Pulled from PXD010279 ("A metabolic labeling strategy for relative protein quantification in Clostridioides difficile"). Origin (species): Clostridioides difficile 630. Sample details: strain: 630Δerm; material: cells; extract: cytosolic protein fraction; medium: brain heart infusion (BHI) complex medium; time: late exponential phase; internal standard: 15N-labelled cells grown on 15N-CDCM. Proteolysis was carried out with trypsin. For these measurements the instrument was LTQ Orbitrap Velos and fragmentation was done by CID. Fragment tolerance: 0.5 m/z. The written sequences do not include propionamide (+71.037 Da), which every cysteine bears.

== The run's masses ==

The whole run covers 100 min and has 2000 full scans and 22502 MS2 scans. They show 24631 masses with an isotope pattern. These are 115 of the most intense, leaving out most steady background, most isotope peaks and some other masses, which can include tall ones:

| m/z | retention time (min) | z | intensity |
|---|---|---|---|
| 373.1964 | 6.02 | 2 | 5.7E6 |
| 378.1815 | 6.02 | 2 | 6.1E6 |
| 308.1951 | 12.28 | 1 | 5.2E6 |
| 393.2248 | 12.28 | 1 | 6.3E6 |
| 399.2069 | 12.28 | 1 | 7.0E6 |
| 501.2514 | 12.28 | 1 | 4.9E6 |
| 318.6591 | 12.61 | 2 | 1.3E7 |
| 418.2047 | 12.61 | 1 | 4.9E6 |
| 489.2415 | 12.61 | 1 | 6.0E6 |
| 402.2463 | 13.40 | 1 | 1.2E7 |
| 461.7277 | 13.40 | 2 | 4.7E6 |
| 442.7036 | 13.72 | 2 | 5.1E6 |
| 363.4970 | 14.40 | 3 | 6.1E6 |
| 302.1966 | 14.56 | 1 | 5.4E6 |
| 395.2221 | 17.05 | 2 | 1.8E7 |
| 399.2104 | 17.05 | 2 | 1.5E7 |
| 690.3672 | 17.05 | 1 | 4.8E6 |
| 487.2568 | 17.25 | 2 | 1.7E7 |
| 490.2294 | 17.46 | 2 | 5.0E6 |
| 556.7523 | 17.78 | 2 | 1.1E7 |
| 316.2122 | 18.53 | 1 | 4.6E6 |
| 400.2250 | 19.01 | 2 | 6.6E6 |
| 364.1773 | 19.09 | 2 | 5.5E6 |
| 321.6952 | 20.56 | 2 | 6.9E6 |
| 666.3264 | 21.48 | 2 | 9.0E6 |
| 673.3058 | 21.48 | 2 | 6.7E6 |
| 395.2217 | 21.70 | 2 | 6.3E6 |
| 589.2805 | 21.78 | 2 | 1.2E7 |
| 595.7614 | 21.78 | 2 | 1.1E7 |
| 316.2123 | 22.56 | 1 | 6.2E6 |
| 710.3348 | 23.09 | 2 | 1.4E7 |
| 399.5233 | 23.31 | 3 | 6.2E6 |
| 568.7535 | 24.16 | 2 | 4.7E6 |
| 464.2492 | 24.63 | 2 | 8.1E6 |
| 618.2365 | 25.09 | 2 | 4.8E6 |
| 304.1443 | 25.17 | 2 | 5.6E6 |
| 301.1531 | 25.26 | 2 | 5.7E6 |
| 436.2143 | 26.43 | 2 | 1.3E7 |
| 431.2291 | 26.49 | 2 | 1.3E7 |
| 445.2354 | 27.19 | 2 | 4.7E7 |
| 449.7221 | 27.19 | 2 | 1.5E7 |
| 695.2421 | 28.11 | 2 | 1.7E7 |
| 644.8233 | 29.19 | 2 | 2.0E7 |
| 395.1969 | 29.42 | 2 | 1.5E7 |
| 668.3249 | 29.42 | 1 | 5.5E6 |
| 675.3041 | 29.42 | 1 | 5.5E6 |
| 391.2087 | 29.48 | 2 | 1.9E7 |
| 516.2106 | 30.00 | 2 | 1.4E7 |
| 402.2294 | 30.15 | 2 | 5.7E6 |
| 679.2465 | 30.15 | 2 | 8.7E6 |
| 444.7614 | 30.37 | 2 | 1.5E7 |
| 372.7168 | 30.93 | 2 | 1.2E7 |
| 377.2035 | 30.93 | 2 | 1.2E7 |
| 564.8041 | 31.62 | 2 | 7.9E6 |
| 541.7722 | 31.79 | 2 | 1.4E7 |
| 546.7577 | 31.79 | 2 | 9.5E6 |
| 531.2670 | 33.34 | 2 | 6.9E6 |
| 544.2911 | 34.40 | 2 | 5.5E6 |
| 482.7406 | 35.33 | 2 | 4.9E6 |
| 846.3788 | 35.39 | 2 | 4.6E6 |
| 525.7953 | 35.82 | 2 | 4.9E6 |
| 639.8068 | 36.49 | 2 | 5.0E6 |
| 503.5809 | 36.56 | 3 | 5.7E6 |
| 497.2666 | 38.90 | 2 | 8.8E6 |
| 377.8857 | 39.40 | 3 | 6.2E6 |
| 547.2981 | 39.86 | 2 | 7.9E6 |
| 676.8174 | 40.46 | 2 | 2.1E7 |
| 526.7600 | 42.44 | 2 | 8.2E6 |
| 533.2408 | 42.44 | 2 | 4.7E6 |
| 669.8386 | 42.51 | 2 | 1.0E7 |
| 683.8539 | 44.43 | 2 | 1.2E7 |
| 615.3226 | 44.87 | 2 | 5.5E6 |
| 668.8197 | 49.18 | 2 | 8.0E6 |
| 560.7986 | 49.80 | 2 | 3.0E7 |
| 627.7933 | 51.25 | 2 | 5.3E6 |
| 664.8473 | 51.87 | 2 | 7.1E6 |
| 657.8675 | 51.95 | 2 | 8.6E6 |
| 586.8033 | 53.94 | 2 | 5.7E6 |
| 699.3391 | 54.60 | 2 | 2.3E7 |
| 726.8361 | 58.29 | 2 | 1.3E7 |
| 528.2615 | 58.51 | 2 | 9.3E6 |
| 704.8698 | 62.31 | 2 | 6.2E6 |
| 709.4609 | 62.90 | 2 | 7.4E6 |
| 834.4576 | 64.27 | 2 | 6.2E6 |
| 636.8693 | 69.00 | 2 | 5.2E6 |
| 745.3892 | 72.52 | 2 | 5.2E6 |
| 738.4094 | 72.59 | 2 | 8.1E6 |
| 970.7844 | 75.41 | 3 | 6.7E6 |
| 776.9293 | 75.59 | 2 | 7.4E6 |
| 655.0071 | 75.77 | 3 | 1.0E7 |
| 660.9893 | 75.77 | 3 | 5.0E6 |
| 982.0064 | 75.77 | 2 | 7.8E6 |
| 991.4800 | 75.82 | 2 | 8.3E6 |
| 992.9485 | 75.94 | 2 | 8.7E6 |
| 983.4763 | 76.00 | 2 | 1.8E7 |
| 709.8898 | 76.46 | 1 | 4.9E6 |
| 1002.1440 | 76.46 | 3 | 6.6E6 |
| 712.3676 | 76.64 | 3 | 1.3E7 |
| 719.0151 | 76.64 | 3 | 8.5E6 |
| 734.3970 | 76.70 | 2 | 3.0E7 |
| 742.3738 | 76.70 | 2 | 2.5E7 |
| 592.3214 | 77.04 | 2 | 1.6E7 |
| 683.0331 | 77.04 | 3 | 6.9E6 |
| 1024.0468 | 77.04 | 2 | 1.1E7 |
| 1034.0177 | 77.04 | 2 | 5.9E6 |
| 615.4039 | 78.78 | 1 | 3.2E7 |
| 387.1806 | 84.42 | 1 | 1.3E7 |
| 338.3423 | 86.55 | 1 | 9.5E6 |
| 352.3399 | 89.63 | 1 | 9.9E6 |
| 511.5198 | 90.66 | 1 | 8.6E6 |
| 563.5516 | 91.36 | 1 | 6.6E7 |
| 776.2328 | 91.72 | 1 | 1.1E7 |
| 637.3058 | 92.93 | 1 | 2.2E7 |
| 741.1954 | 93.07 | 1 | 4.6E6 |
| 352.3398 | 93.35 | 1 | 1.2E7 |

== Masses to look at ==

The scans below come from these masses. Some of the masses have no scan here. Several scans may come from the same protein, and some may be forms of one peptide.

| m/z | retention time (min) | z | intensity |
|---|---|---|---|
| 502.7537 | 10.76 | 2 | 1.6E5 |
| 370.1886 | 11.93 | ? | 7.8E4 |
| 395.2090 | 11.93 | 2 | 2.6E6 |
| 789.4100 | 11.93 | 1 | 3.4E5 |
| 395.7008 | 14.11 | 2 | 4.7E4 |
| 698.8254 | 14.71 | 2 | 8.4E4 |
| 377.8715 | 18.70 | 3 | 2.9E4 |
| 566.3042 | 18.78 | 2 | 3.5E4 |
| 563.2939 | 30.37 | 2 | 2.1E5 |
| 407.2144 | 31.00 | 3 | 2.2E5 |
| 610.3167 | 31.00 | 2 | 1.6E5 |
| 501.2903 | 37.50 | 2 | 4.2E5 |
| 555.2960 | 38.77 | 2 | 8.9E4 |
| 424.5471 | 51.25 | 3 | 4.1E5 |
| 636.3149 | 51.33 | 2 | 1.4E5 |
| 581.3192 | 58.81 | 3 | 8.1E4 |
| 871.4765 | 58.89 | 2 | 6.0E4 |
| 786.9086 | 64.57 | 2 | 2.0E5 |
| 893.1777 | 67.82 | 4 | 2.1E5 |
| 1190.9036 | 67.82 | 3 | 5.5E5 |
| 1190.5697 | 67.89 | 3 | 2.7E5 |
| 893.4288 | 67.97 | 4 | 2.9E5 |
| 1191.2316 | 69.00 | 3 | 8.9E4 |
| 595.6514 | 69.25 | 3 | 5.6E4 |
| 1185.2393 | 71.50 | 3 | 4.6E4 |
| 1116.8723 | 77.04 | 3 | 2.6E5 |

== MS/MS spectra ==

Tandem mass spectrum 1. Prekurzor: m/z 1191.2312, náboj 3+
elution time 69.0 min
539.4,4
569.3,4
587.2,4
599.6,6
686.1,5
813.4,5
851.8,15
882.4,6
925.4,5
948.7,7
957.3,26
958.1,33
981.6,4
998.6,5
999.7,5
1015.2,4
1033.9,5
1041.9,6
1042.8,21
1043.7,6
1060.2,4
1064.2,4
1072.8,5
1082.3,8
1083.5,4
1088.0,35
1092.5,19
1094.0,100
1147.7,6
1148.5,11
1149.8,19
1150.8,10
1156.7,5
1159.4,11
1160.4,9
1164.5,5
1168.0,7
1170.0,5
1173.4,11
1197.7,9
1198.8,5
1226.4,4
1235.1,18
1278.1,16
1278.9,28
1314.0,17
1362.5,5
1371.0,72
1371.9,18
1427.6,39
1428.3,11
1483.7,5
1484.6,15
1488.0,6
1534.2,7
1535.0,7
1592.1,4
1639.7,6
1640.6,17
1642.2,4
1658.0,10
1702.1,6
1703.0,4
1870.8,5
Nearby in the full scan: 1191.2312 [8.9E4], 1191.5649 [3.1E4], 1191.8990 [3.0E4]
Fragment ions: y12^2 at 599.6; y17^2 at 851.8; y9 at 882.4; y19^2 at 957.3; y10 at 981.6; b9-H2O at 998.6; y21^2 at 1042.8; y33-H2O^3 or y33-NH3^3 at 1088.0; y33^3 at 1094.0; y23^2 at 1149.8; y12 at 1197.7; y12+i at 1198.8; y26^2 at 1278.1; y27^2 at 1314.0; y28^2 at 1371.0; y29^2 at 1427.6; b14 at 1488.0; y31^2 at 1534.2; b16 at 1658.0
Top hit: EYPNTLINASGLDVGLPDGQM[Oxidation]GN[Deamidated]SEVGHTNIGAGR isolated at M+1, 60%; alternatively EYPNTLINASGLDVGLPDGQ[Deamidated]M[Oxidation]GNSEVGHTNIGAGR isolated at M+1, 10%; alternatively other, 30%
From: 2,3-bisphosphoglycerate-independent phosphoglycerate mutase (gpmI, Q181T7), if the peptide is right

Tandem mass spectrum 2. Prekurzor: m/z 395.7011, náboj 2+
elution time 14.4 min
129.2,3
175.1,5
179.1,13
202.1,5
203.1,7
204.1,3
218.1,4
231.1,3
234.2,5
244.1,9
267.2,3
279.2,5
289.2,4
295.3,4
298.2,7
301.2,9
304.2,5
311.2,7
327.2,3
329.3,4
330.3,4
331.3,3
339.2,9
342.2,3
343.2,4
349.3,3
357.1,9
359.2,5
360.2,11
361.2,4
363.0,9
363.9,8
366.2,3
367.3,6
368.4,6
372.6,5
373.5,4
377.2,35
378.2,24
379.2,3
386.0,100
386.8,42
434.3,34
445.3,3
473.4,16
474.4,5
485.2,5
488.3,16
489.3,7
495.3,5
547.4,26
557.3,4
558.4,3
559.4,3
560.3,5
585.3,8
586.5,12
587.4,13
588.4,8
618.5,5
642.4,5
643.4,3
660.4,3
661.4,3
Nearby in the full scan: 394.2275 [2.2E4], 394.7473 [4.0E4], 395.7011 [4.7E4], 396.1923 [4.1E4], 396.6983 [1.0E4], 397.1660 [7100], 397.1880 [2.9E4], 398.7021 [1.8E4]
Fragment ions: y2 at 234.2; b3 at 244.1; b4-H2O at 339.2; b4 at 357.1; y4 at 434.3; y5 at 547.4; b6 at 557.3
Top hit: GN[Deamidated]AIAESK, 99%
From: 2,3-bisphosphoglycerate-independent phosphoglycerate mutase (gpmI, Q181T7)

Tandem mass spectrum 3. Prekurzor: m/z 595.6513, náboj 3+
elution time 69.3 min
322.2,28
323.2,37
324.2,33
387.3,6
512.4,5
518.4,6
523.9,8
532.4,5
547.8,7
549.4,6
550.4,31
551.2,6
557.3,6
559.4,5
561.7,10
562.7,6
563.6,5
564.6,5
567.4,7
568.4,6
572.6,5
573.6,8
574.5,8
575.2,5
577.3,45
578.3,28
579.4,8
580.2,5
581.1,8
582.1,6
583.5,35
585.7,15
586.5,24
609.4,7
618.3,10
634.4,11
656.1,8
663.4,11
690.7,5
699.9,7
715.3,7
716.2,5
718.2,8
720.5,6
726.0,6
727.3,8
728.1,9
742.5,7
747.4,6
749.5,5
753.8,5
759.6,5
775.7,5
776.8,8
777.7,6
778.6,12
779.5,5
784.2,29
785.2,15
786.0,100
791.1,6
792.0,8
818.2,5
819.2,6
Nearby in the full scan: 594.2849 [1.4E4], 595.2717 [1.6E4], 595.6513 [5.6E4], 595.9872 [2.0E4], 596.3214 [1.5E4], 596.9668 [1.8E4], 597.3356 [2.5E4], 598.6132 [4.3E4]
Fragment ions: y3 at 387.3; y4 at 550.4; y4+i at 551.2; b10^2 at 561.7; y9^2 at 585.7; b11^2 at 618.3; y10^2 at 634.4; y5 at 663.4; y13^2 at 786.0
Top hit: TLSTDPTKDYLYVLR, 99%
From: N-acetylmuramoyl-L-alanine amidase,autolysin cwp16 (cwp16, Q18AN5)

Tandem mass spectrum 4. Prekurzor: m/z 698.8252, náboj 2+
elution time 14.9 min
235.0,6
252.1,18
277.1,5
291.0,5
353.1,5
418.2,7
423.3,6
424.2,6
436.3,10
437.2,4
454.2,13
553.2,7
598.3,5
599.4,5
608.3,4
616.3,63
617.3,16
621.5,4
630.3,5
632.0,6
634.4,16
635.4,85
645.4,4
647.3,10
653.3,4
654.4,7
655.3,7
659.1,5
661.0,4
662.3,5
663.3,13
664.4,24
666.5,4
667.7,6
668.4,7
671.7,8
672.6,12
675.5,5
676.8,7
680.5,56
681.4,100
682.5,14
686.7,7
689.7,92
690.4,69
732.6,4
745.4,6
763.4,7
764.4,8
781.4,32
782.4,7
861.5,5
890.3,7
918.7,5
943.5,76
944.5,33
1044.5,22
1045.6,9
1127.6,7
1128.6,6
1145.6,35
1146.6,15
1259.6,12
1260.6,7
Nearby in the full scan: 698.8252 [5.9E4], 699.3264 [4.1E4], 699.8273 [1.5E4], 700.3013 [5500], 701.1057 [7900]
Fragment ions: b2-NH3 at 235.0; b2 at 252.1; b3 at 353.1; b4-H2O at 436.3; b4 at 454.2; y7-H2O at 598.3; y7-NH3 at 599.4; y7 at 616.3; y7+i at 617.3; y13^2 at 630.3; b6-H2O at 634.4; b6-NH3 at 635.4; precursor-H2O^2 at 689.7; y8 at 745.4; b7-H2O at 763.4; b7-NH3 at 764.4; b7 at 781.4; b7+i at 782.4; b8-NH3 at 861.5; y10 at 943.5; y10+i at 944.5; y11 at 1044.5; y11+i at 1045.6; y12-H2O at 1127.6; y12 at 1145.6; y12+i at 1146.6; y13 at 1259.6; y13+i at 1260.6
Top hit: HNTTPTEPGNSGGK, 99%
From: N-acetylmuramoyl-L-alanine amidase,autolysin cwp16 (cwp16, Q18AN5)

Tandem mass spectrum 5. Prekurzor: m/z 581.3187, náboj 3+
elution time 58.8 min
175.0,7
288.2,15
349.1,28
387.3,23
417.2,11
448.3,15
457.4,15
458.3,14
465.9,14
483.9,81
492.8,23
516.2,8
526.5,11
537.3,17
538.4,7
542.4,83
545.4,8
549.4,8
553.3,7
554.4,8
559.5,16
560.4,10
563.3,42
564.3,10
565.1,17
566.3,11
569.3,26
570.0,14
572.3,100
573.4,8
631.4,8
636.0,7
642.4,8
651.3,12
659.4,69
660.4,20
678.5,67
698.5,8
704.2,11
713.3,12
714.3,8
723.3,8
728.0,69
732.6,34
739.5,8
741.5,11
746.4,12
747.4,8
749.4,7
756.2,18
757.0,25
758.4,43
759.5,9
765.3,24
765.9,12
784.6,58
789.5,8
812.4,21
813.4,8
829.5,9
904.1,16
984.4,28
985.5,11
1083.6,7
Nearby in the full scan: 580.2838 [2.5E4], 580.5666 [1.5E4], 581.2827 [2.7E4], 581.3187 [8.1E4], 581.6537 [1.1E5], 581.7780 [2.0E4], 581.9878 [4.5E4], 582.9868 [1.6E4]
Fragment ions: y1 at 175.0; y2 at 288.2; y3 at 387.3; b9-H2O^2 at 448.3; b9^2 or y9-NH3^2 at 457.4; y4 at 458.3; y9^2 at 465.9; b10-H2O^2 at 483.9; b10^2 at 492.8; b11^2 at 542.4; y5-H2O at 554.4; y5 at 572.3; y5+i at 573.4; y6 at 659.4; y6+i at 660.4; b14^2 at 678.5; b7 at 713.3; b15^2 at 728.0; y7 at 758.4; y7+i at 759.5; y15^2 at 765.3; b16^2 at 784.6; b8 at 812.4; b8+i at 813.4; y8 at 829.5; b10 at 984.4; b10+i at 985.5
Top hit: VIGQDEAVTAVSNAVIR, 99%
From: Chaperone protein ClpB (clpB, Q187Y8)

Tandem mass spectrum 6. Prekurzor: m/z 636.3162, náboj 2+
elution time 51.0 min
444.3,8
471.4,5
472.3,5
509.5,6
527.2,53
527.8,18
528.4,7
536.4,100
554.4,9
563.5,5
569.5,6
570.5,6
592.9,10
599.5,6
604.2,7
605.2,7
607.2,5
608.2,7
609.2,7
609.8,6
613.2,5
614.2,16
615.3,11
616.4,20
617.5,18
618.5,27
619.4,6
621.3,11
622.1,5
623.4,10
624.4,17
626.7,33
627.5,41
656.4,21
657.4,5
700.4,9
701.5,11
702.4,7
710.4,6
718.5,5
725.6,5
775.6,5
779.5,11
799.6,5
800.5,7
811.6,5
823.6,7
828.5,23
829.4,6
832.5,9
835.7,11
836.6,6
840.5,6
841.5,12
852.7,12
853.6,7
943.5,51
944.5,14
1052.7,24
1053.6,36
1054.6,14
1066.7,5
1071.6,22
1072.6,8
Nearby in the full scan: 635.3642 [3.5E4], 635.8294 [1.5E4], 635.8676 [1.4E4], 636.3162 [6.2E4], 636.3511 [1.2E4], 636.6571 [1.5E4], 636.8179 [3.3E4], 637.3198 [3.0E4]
Fragment ions: b4 at 444.3; y4 at 509.5; y9^2 at 536.4; y10^2 at 592.9; b6 at 616.4; precursor-H2O^2 at 627.5; y5 at 656.4; y5+i at 657.4; y7 at 828.5; y7+i at 829.4; y8 at 943.5; y8+i at 944.5; y9 at 1071.6; y9+i at 1072.6
Top hit: SIKDGDFFTNK, 99%
From: 2,3-bisphosphoglycerate-independent phosphoglycerate mutase (gpmI, Q181T7)

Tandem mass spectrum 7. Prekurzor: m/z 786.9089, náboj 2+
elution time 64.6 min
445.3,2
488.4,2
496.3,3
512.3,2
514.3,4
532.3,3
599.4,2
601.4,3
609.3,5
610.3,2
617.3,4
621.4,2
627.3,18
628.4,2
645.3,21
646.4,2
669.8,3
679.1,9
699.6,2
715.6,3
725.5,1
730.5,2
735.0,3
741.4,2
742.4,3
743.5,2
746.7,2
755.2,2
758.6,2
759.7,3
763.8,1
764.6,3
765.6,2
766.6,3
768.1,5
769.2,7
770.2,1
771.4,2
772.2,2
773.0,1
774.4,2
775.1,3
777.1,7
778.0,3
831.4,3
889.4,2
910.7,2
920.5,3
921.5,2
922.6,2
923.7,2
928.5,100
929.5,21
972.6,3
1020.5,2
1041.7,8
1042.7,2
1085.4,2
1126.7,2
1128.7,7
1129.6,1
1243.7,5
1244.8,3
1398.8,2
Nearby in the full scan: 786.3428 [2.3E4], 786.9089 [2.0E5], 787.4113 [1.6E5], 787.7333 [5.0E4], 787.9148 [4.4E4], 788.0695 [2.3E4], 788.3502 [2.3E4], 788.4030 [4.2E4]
Fragment ions: b4 at 445.3; y4 at 488.4; b5-H2O at 514.3; b5 at 532.3; y5 at 601.4; a6 at 617.3; b6-H2O at 627.3; b6-H2O+i at 628.4; b6 at 645.3; b6+i at 646.4; y12^2 at 679.1; y6 at 730.5; b7 at 742.4; y7 at 831.4; y8 at 928.5; y8+i at 929.5; b9 at 972.6; y9 at 1041.7; y9+i at 1042.7; y10 at 1128.7; y10+i at 1129.6; y11 at 1243.7; y11+i at 1244.8; b13 at 1398.8
Top hit: SEIDSLPTELDVVR, 99%
From: Chaperone protein ClpB (clpB, Q187Y8)

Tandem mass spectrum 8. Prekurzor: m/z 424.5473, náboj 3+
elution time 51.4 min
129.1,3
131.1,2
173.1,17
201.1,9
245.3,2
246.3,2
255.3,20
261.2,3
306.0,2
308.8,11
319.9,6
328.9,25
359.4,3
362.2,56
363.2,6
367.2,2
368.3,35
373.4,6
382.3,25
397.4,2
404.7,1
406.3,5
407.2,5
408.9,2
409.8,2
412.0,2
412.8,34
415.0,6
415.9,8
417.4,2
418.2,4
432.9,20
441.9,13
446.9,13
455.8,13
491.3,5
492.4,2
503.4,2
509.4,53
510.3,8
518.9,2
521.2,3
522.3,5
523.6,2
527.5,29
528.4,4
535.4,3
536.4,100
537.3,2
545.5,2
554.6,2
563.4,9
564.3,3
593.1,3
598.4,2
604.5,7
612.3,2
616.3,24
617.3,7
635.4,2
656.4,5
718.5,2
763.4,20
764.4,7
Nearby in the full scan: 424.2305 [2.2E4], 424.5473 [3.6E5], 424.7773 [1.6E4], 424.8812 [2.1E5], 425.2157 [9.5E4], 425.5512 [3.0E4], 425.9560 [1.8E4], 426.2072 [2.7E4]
The same neutral mass as scan 6, in a different charge state and at about the same time. Shared peaks include scan 6's b6, y4, y5 and y9^2.
Fragment ions: y1-H2O at 129.1; a2 at 173.1; b2 at 201.1; y4^2 at 255.3; y2 at 261.2; b6^2 at 308.8; y5^2 at 328.9; y3 at 362.2; y3+i at 363.2; b7^2 at 382.3; b8-H2O^2 at 446.9; b8^2 at 455.8; y4-H2O at 491.3; y4-H2O+i at 492.4; y4 at 509.4; y4+i at 510.3; y9-H2O^2 at 527.5; y9^2 at 536.4; b10^2 at 563.4; b6 at 616.3; b6+i at 617.3; y5 at 656.4; b7 at 763.4; b7+i at 764.4
Top hit: SIKDGDFFTNK, 99%
From: 2,3-bisphosphoglycerate-independent phosphoglycerate mutase (gpmI, Q181T7)

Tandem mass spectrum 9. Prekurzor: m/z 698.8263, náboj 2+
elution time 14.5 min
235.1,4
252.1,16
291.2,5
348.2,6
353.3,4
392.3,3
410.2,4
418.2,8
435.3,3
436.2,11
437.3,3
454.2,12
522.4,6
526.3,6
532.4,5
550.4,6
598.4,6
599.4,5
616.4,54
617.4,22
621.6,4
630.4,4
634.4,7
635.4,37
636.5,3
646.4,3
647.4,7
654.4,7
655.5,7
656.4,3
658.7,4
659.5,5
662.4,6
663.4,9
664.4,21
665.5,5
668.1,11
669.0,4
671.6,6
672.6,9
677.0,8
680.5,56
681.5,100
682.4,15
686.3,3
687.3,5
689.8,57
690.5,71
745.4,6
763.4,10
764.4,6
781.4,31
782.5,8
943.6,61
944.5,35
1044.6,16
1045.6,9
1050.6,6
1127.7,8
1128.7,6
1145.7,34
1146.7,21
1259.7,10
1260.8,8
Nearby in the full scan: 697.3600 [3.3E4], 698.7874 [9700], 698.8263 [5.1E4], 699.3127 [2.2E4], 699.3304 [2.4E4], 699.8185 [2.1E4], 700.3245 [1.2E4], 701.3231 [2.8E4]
Same precursor as scan 4 and at about the same time. Recurring here: scan 4's b7, y7, y8, y10, y11, y12, y13 and y13^2.
Fragment ions: b2-NH3 at 235.1; b2 at 252.1; y4 at 348.2; b3 at 353.3; b4-H2O at 436.2; b4 at 454.2; y7-H2O at 598.4; y7 at 616.4; y7+i at 617.4; y13^2 at 630.4; b6-H2O at 634.4; b6-NH3 at 635.4; b6-NH3+i at 636.5; precursor-H2O^2 at 689.8; y8 at 745.4; b7-H2O at 763.4; b7 at 781.4; b7+i at 782.5; y10 at 943.6; y10+i at 944.5; y11 at 1044.6; y11+i at 1045.6; y12-H2O at 1127.7; y12 at 1145.7; y12+i at 1146.7; y13 at 1259.7; y13+i at 1260.8
Top hit: HNTTPTEPGNSGGK, 99%
From: N-acetylmuramoyl-L-alanine amidase,autolysin cwp16 (cwp16, Q18AN5)

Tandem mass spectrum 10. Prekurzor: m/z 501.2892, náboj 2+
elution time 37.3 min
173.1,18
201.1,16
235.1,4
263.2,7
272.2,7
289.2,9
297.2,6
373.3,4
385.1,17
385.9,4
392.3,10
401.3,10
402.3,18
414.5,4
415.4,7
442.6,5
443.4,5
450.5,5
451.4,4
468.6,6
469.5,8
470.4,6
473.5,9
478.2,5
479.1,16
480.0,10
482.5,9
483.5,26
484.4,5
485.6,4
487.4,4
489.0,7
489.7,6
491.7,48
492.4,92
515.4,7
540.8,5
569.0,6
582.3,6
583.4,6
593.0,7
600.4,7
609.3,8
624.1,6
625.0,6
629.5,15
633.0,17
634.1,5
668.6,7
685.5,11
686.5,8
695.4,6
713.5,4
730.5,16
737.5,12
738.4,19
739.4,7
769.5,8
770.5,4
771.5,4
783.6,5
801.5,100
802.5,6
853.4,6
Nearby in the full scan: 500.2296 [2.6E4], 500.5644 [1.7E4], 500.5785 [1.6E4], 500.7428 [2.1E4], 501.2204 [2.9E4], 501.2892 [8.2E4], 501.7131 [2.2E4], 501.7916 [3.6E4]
Fragment ions: a2 at 173.1; b2 at 201.1; y2 at 289.2; b4 at 373.3; y7-H2O^2 at 392.3; y7^2 at 401.3; y3 at 402.3; b5 at 487.4; precursor-H2O^2 at 492.4; y4 at 515.4; b6-H2O at 582.3; b6 at 600.4; y5 at 629.5; a7 at 685.5; y6 at 730.5; y7-H2O at 783.6; y7 at 801.5; y7+i at 802.5
Top hit: TVATNILNR, 99%
From: N-acetylmuramoyl-L-alanine amidase,autolysin cwp16 (cwp16, Q18AN5)

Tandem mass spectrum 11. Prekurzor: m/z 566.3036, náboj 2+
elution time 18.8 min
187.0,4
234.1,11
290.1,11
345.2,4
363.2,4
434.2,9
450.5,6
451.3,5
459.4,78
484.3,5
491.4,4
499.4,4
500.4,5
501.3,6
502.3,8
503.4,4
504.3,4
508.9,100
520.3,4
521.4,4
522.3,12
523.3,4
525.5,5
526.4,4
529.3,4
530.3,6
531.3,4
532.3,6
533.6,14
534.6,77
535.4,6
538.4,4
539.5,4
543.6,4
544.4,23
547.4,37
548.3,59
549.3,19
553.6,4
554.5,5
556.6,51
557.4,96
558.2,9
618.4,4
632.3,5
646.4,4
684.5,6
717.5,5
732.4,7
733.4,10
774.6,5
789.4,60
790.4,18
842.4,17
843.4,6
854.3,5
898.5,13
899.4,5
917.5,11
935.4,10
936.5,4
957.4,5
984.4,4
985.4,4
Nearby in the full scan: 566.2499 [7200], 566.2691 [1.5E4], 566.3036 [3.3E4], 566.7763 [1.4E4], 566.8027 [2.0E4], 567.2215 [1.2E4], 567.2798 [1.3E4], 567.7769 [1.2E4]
Relative to scan 2, the neutral mass is about 341.20 Da heavier. Shared peaks include scan 2's y2, y4 and y5. Moved by the same mass: that scan's b6 to 898.5 (b9 here).
Fragment ions: a2 at 187.0; y2 at 234.1; y3-H2O at 345.2; y3 at 363.2; y4 at 434.2; y9^2 at 459.4; y10^2 at 508.9; y5-H2O at 529.3; y5-NH3 at 530.3; y5 at 547.4; precursor-H2O^2 at 557.4; y6 at 618.4; y7 at 732.4; y8 at 789.4; y8+i at 790.4; b9 at 898.5; y9 at 917.5
Top hit: DVKGNAIAESK, 99%
From: 2,3-bisphosphoglycerate-independent phosphoglycerate mutase (gpmI, Q181T7)

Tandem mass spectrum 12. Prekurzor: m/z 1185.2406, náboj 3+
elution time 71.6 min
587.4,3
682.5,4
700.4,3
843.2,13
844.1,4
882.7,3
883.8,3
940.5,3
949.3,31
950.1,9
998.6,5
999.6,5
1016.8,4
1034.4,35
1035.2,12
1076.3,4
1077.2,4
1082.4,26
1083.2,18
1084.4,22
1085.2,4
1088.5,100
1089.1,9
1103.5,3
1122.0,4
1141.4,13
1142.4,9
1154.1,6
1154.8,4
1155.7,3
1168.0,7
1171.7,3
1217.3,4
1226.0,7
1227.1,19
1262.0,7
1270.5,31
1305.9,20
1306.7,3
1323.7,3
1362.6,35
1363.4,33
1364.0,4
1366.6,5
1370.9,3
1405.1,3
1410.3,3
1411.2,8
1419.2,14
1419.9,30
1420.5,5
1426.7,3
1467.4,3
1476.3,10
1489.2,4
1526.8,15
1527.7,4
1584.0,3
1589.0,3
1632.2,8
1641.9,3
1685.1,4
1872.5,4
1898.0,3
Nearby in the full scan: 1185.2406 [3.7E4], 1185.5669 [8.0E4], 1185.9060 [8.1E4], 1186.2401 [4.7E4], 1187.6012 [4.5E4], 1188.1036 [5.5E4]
Fragment ions: y6 at 587.4; b6-H2O at 700.4; y17^2 at 843.2; y19^2 at 949.3; b9-H2O at 998.6; y21^2 at 1034.4; b21-H2O^2 at 1084.4; b10 at 1103.5; b22^2 at 1122.0; y23^2 at 1141.4; y25^2 at 1226.0; y29^2 at 1419.2; b15-H2O at 1526.8
Top hit: EYPNTLINASGLDVGLPDGQMGNSEVGHTNIGAGR, 90%
From: 2,3-bisphosphoglycerate-independent phosphoglycerate mutase (gpmI, Q181T7)

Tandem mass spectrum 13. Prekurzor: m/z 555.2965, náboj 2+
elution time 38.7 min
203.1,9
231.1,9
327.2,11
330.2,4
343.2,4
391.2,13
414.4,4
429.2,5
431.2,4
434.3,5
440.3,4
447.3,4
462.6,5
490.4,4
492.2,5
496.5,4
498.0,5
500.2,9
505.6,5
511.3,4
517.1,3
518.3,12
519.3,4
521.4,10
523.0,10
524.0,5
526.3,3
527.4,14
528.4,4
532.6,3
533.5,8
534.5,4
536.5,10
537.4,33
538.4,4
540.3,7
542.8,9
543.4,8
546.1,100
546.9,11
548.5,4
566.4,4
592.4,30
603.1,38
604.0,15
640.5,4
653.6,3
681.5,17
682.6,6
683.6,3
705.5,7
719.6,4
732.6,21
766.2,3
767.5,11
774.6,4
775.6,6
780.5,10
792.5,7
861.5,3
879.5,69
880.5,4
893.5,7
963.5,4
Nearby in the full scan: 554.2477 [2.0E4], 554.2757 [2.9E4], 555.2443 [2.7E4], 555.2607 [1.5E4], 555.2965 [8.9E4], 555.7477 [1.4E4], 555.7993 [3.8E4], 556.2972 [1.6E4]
Fragment ions: a2 at 203.1; b2 at 231.1; y4 at 434.3; y9^2 at 440.3; b5-H2O at 500.2; b5 at 518.3; b5+i at 519.3; y5 at 521.4; precursor-H2O^2 at 546.1; y6 at 592.4; y7 at 705.5; y8 at 792.5; y9-H2O at 861.5; y9 at 879.5; y9+i at 880.5; b10 at 963.5
Top hit: VMSSIASSLSK, 99%
From: N-acetylmuramoyl-L-alanine amidase,autolysin cwp16 (cwp16, Q18AN5)

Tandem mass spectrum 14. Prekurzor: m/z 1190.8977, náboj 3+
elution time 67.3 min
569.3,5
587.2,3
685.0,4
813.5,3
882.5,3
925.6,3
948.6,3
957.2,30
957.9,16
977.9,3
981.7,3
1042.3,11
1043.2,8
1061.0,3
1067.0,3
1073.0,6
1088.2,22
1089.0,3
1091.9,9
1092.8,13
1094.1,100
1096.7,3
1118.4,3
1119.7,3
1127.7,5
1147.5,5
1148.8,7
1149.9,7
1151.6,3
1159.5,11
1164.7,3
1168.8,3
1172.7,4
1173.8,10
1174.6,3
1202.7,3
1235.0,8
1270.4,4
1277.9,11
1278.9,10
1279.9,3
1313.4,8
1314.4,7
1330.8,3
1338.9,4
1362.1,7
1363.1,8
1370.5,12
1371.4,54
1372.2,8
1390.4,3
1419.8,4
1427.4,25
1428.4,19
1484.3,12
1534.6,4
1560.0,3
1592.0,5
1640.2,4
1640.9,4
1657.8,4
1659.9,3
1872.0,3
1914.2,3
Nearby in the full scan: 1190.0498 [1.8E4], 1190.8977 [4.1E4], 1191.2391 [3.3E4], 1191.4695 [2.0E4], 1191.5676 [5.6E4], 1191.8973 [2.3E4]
Fragment ions: y6-H2O at 569.3; b7-H2O at 813.5; y9 at 882.5; y19^2 at 957.2; y10 at 981.7; y21^2 at 1042.3; y22^2 at 1091.9; y25^2 at 1235.0; y26^2 at 1277.9; y28^2 or b13-H2O at 1370.5; y29^2 at 1427.4; y31^2 at 1534.6; b16-NH3 at 1640.9; b16 at 1657.8
Top hit: EYPNTLINASGLDVGLPDGQM[Oxidation]GN[Deamidated]SEVGHTNIGAGR, 50%; alternatively EYPNTLINASGLDVGLPDGQ[Deamidated]M[Oxidation]GNSEVGHTNIGAGR, 25%; alternatively EYPNTLINASGLDVGLPDGQM[Oxidation]GNSEVGHTN[Deamidated]IGAGR, 5%; alternatively other, 20%
From: 2,3-bisphosphoglycerate-independent phosphoglycerate mutase (gpmI, Q181T7)

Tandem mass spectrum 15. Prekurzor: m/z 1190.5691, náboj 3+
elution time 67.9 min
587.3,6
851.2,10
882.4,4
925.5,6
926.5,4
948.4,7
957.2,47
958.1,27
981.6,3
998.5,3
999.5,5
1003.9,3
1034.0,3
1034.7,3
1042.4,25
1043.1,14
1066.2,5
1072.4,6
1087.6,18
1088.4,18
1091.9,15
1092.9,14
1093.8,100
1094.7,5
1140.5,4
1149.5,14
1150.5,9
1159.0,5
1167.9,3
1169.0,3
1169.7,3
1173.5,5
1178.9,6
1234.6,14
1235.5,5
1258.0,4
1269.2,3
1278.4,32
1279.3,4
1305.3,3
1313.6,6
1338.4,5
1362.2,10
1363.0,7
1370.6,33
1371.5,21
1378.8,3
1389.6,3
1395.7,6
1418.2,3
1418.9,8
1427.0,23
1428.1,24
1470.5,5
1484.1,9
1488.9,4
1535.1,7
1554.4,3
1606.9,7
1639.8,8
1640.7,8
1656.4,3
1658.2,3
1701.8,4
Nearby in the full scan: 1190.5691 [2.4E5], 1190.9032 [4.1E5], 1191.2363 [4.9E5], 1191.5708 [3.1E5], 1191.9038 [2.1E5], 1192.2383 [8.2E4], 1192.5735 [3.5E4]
Compared with scan 12, this peptide measures about 15.99 Da heavier. Moved by the same mass, divided by the ion's charge: scan 12's y17^2 to 851.2, y19^2 to 957.2, y21^2 to 1042.4, y23^2 to 1149.5, y29^2 to 1427.0.
Fragment ions: y17^2 at 851.2; y9 at 882.4; y19^2 at 957.2; y10 at 981.6; b9-H2O at 998.5; b9-NH3 at 999.5; y21^2 at 1042.4; y22^2 at 1091.9; y23^2 at 1149.5; y28^2 or b13-H2O at 1370.6; y29^2 at 1427.0
Top hit: EYPNTLINASGLDVGLPDGQM[Oxidation]GNSEVGHTNIGAGR, 90%
From: 2,3-bisphosphoglycerate-independent phosphoglycerate mutase (gpmI, Q181T7)

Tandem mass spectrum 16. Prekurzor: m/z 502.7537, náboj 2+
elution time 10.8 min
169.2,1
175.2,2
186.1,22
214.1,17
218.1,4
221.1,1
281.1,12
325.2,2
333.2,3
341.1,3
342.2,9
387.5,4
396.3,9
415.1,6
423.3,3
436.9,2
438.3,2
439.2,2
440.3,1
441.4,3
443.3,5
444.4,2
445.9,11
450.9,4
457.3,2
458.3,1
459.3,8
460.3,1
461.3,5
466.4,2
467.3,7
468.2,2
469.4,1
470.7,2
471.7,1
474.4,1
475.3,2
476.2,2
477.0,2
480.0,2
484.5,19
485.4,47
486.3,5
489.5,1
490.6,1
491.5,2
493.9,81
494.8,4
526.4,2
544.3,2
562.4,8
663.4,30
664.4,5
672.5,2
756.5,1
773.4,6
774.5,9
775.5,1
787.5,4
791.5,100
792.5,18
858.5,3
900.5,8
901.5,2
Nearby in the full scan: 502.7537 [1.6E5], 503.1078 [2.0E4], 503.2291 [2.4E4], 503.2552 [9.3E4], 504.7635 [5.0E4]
Fragment ions: a2 at 186.1; b2 at 214.1; y2 at 218.1; y3 at 333.2; b3 at 342.2; y7^2 at 396.3; y8^2 at 445.9; y4 at 461.3; precursor-H2O^2 at 493.9; b5-H2O at 526.4; y5 at 562.4; y6 at 663.4; y6+i at 664.4; y7-H2O at 773.4; y7-NH3 at 774.5; y7-NH3+i at 775.5; b7 at 787.5; y7 at 791.5; y7+i at 792.5; b8 at 858.5
Top hit: NVQTTQDAK, 99%
From: Cell wall binding protein cwp11 (cwp11, Q183N0)

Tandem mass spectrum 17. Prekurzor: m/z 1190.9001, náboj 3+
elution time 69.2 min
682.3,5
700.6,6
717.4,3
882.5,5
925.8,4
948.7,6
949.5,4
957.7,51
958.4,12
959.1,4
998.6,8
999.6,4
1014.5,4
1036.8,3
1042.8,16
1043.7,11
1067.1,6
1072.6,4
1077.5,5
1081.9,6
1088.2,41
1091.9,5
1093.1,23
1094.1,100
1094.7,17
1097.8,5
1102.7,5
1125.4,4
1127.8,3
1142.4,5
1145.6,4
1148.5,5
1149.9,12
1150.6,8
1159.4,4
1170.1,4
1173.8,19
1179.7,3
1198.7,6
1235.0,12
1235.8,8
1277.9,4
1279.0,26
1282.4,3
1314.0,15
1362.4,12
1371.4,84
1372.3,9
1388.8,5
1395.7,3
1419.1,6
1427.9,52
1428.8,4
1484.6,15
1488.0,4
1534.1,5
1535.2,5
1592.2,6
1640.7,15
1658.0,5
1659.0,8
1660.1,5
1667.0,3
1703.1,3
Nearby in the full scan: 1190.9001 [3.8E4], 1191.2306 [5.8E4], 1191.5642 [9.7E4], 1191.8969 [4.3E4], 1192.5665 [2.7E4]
Fragment ions: y9 at 882.5; y19^2 at 957.7; b9-H2O at 998.6; b9-H2O+i at 999.6; y21^2 at 1042.8; y23^2 at 1149.9; y12-H2O at 1179.7; y25^2 at 1235.0; y27^2 at 1314.0; b13 at 1388.8; b16-NH3 at 1640.7; b16 at 1658.0
Top hit: EYPNTLINASGLDVGLPDGQM[Oxidation]GN[Deamidated]SEVGHTNIGAGR, 40%; alternatively EYPNTLINASGLDVGLPDGQM[Oxidation]GNSEVGHTN[Deamidated]IGAGR, 25%; alternatively EYPNTLINASGLDVGLPDGQ[Deamidated]M[Oxidation]GNSEVGHTNIGAGR, 10%; alternatively other, 25%
From: 2,3-bisphosphoglycerate-independent phosphoglycerate mutase (gpmI, Q181T7), if the peptide is right

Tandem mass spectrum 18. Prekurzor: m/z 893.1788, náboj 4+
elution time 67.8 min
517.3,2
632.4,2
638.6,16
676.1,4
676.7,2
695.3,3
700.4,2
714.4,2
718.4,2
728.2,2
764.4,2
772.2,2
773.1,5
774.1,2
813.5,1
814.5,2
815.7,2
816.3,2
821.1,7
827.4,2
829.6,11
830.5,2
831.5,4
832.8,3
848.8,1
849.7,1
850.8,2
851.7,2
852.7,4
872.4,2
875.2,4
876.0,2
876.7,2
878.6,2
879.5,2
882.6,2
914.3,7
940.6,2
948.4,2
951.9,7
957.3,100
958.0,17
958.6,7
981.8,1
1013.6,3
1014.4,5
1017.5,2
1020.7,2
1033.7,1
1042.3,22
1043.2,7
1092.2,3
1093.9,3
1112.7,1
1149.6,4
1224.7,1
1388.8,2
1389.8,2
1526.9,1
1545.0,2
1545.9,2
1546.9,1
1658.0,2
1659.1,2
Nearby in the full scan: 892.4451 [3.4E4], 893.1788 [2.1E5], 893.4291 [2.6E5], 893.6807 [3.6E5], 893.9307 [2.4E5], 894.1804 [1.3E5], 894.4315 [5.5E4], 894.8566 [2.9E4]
The same neutral mass as scan 15, at another charge and at about the same time. The peaks in common include that scan's y17^2, y19^2 and y21^2.
Fragment ions: y19^3 at 638.6; b6-H2O at 700.4; y22^3 at 728.2; b16^2 at 829.6; b7 at 831.5; y17^2 at 850.8; y27^3 at 876.0; y19^2 at 957.3; y20^2 at 1013.6; y21^2 at 1042.3; b15 at 1545.0; b15+i at 1545.9
Top hit: EYPNTLINASGLDVGLPDGQM[Oxidation]GNSEVGHTNIGAGR, 90%
From: 2,3-bisphosphoglycerate-independent phosphoglycerate mutase (gpmI, Q181T7)

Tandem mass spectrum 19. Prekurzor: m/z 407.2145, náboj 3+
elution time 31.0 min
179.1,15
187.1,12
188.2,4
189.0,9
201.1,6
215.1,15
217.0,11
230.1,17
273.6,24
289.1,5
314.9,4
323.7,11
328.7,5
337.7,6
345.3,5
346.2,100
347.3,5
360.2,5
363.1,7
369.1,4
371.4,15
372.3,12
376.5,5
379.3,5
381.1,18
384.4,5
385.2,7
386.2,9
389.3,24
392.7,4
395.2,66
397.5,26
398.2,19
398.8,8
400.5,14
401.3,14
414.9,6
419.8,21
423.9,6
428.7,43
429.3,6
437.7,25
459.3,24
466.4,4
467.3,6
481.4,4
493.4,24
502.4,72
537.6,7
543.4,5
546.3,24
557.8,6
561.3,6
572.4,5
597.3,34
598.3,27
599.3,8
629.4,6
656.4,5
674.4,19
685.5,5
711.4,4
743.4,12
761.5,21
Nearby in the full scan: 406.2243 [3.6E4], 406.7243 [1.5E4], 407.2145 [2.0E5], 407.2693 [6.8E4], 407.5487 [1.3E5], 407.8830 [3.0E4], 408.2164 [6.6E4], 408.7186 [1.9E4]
Fragment ions: a2 at 189.0; b2 at 217.0; y4^2 at 230.1; y5^2 at 273.6; y2 at 289.1; b6^2 at 337.7; y3 at 346.2; y7^2 or b7^2 at 381.1; precursor-H2O^3 at 401.3; b8-H2O^2 at 428.7; b8^2 at 437.7; y4 at 459.3; b9^2 at 466.4; y9^2 at 502.4; y5 at 546.3; b5 at 561.3; b6 at 674.4; b7-H2O or y7-NH3 at 743.4; b7 at 761.5
Top hit: DTDKTLSLGNR, 99%
From: N-acetylmuramoyl-L-alanine amidase,autolysin cwp16 (cwp16, Q18AN5)

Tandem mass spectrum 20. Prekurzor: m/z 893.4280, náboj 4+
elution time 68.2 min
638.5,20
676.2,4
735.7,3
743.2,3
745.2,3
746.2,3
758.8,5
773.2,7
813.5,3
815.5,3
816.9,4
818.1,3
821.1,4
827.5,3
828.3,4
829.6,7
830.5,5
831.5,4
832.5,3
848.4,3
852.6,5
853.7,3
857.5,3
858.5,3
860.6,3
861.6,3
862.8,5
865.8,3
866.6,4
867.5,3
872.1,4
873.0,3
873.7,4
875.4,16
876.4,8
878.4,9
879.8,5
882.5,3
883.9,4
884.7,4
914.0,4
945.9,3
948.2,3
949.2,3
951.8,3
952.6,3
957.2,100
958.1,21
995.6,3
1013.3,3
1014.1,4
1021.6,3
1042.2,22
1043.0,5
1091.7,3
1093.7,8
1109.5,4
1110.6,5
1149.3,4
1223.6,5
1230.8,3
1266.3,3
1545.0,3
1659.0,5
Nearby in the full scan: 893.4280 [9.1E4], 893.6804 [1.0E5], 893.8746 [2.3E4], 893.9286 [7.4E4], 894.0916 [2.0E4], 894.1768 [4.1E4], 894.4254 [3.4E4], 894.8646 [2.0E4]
Fragment ions: y19^3 at 638.5; b17^2 at 878.4; y9 at 882.5; y19^2 at 957.2; y21^2 at 1042.2; y22^2 at 1091.7; y11 at 1110.6; y23^2 at 1149.3
Top hit: EYPNTLINASGLDVGLPDGQM[Oxidation]GNSEVGHTNIGAGR isolated at M+1, 65%; alternatively EYPNTLIN[Deamidated]ASGLDVGLPDGQM[Oxidation]GNSEVGHTNIGAGR, 10%; alternatively EYPN[Deamidated]TLINASGLDVGLPDGQM[Oxidation]GNSEVGHTNIGAGR, 5%; alternatively other, 20%
From: 2,3-bisphosphoglycerate-independent phosphoglycerate mutase (gpmI, Q181T7), if the peptide is right

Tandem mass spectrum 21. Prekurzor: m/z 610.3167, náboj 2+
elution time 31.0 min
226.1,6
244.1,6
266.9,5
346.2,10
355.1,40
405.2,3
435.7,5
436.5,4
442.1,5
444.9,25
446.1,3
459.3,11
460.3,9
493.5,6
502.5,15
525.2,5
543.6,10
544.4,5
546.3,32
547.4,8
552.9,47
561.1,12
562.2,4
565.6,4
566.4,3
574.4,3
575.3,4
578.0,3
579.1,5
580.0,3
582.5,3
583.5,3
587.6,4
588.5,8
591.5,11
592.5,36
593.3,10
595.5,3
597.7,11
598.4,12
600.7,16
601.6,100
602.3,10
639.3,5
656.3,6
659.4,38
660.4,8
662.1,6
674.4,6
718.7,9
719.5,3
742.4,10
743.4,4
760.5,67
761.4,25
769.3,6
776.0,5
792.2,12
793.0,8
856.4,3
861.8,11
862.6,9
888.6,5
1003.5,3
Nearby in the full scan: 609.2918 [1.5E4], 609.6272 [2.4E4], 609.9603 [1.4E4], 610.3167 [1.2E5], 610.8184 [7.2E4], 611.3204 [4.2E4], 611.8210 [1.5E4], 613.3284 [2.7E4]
The same neutral mass as scan 19, in a different charge state and at about the same time. The peaks in common include scan 19's b5, b6, b7, y3, y4, y5 and y9^2.
Fragment ions: y3 at 346.2; y8^2 at 444.9; y4 at 459.3; b4 at 460.3; y9^2 at 502.5; y5 at 546.3; y5+i at 547.4; y10^2 at 552.9; b5 at 561.1; b5+i at 562.2; precursor-H2O^2 at 601.6; b6-H2O at 656.3; y6 at 659.4; y6+i at 660.4; b6 at 674.4; y7-H2O at 742.4; y7 at 760.5; b7 at 761.4; y8 at 888.6; y9 at 1003.5
Top hit: DTDKTLSLGNR, 99%
From: N-acetylmuramoyl-L-alanine amidase,autolysin cwp16 (cwp16, Q18AN5)

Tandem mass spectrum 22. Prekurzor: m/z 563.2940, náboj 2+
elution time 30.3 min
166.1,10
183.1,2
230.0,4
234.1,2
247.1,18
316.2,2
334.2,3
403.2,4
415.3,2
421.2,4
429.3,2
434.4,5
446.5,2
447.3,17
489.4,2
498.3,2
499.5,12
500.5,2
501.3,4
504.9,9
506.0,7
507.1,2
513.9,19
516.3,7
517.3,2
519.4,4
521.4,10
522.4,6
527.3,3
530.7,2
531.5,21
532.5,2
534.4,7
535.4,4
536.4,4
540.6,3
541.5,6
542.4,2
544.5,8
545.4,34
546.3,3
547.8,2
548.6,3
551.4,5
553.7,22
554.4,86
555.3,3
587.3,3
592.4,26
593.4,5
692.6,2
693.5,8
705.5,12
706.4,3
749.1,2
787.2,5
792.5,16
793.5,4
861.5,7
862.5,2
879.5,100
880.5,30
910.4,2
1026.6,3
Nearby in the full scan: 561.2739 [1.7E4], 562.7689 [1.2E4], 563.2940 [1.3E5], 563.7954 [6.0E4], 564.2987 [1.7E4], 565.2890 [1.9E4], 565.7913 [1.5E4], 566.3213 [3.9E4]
Relative to scan 13, this peptide measures about 15.99 Da heavier. Shared peaks include that scan's y4, y5, y6, y7, y8 and y9. Moved by the same mass: that scan's b2 to 247.1, b5 to 534.4.
Fragment ions: y2 at 234.1; b2 at 247.1; b3-H2O at 316.2; b3 at 334.2; b4-H2O at 403.2; b4 at 421.2; y4 at 434.4; y10-H2O^2 at 504.9; y10^2 at 513.9; b5-H2O at 516.3; b5-H2O+i at 517.3; y5 at 521.4; b5 at 534.4; precursor-H2O^2 at 554.4; b6-H2O at 587.3; y6 at 592.4; y6+i at 593.4; y7 at 705.5; y7+i at 706.4; y8 at 792.5; y8+i at 793.5; y9-H2O at 861.5; y9 at 879.5; y9+i at 880.5; y10 at 1026.6
Top hit: VM[Oxidation]SSIASSLSK, 99%
From: N-acetylmuramoyl-L-alanine amidase,autolysin cwp16 (cwp16, Q18AN5)

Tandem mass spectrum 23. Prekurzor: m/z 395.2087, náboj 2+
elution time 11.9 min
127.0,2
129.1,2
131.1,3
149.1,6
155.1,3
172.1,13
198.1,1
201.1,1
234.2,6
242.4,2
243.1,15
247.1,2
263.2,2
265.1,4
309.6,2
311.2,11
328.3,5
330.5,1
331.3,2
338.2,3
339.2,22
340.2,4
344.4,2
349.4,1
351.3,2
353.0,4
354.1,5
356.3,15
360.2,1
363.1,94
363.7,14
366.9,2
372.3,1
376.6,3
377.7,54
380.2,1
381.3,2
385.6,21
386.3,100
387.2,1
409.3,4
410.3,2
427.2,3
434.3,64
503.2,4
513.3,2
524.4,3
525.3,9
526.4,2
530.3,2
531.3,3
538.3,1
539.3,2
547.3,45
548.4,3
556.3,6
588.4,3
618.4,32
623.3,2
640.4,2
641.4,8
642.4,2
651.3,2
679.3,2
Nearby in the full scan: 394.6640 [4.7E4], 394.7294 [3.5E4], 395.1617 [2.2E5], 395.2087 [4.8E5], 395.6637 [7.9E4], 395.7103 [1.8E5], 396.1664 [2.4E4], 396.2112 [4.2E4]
Compared with scan 2, this peptide measures about 0.98 Da lighter. Shared peaks include that scan's y2, y4 and y5.
Fragment ions: y1-H2O at 129.1; b2-NH3 at 155.1; b2 at 172.1; y2 at 234.2; b3 at 243.1; a4 at 328.3; b4-H2O at 338.2; b4-NH3 at 339.2; b4 at 356.3; y3 at 363.1; precursor-H2O^2 at 386.3; b5-H2O at 409.3; b5 at 427.2; y4 at 434.3; b6-NH3 at 539.3; y5 at 547.3; y5+i at 548.4; b6 at 556.3; y6 at 618.4
Top hit: GNAIAESK, 99%
From: 2,3-bisphosphoglycerate-independent phosphoglycerate mutase (gpmI, Q181T7)

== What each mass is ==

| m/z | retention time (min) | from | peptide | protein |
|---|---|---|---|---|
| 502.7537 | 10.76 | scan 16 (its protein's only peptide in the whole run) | NVQTTQDAK | cwp11 (rests on one peptide) |
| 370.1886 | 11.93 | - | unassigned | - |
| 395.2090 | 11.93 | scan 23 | GNAIAESK | gpmI |
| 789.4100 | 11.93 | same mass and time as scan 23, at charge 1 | GNAIAESK | gpmI |
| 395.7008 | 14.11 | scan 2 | GN[Deamidated]AIAESK | gpmI |
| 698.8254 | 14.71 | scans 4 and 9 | HNTTPTEPGNSGGK | cwp16 |
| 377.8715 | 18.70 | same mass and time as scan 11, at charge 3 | DVKGNAIAESK | gpmI |
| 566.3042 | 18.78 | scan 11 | DVKGNAIAESK | gpmI |
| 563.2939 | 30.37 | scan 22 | VM[Oxidation]SSIASSLSK | cwp16 |
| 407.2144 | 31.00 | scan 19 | DTDKTLSLGNR | cwp16 |
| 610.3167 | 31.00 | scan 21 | DTDKTLSLGNR | cwp16 |
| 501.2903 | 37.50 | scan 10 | TVATNILNR | cwp16 |
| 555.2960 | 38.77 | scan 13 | VMSSIASSLSK | cwp16 |
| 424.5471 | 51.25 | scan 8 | SIKDGDFFTNK | gpmI |
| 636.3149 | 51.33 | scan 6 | SIKDGDFFTNK | gpmI |
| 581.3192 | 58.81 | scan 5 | VIGQDEAVTAVSNAVIR | clpB |
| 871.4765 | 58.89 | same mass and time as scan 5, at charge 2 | VIGQDEAVTAVSNAVIR | clpB |
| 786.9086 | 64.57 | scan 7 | SEIDSLPTELDVVR | clpB |
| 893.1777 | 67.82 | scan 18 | EYPNTLINASGLDVGLPDGQM[Oxidation]GNSEVGHTNIGAGR | gpmI |
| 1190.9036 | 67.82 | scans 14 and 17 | EYPNTLINASGLDVGLPDGQM[Oxidation]GN[Deamidated]SEVGHTNIGAGR (site uncertain) | gpmI |
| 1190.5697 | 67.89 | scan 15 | EYPNTLINASGLDVGLPDGQM[Oxidation]GNSEVGHTNIGAGR | gpmI |
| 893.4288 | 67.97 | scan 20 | EYPNTLINASGLDVGLPDGQM[Oxidation]GNSEVGHTNIGAGR isolated at M+1 (uncertain) | gpmI, if the peptide is right |
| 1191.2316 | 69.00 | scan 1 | EYPNTLINASGLDVGLPDGQM[Oxidation]GN[Deamidated]SEVGHTNIGAGR isolated at M+1 (uncertain) | gpmI, if the peptide is right |
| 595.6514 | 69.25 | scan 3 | TLSTDPTKDYLYVLR | cwp16 |
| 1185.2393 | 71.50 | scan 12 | EYPNTLINASGLDVGLPDGQMGNSEVGHTNIGAGR | gpmI |
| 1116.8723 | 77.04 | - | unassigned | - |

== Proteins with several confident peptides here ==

- Scans 2, 6, 8, 11, 12, 14, 15, 18 and 23: 4 peptides of 2,3-bisphosphoglycerate-independent phosphoglycerate mutase (gpmI, Q181T7). These scans cover residues 19-29, 39-73 and 85-95 of its 510 residues. Scans 1, 17 and 20 may belong here too.
- Scans 3, 4, 9, 10, 13, 19, 21 and 22: 5 peptides of N-acetylmuramoyl-L-alanine amidase,autolysin cwp16 (cwp16, Q18AN5). These scans cover residues 460-484, 536-546, 589-597 and 613-627 of its 672 residues.
- Scans 5 and 7: 2 peptides of Chaperone protein ClpB (clpB, Q187Y8). These scans cover residues 408-421 and 577-593 of its 864 residues.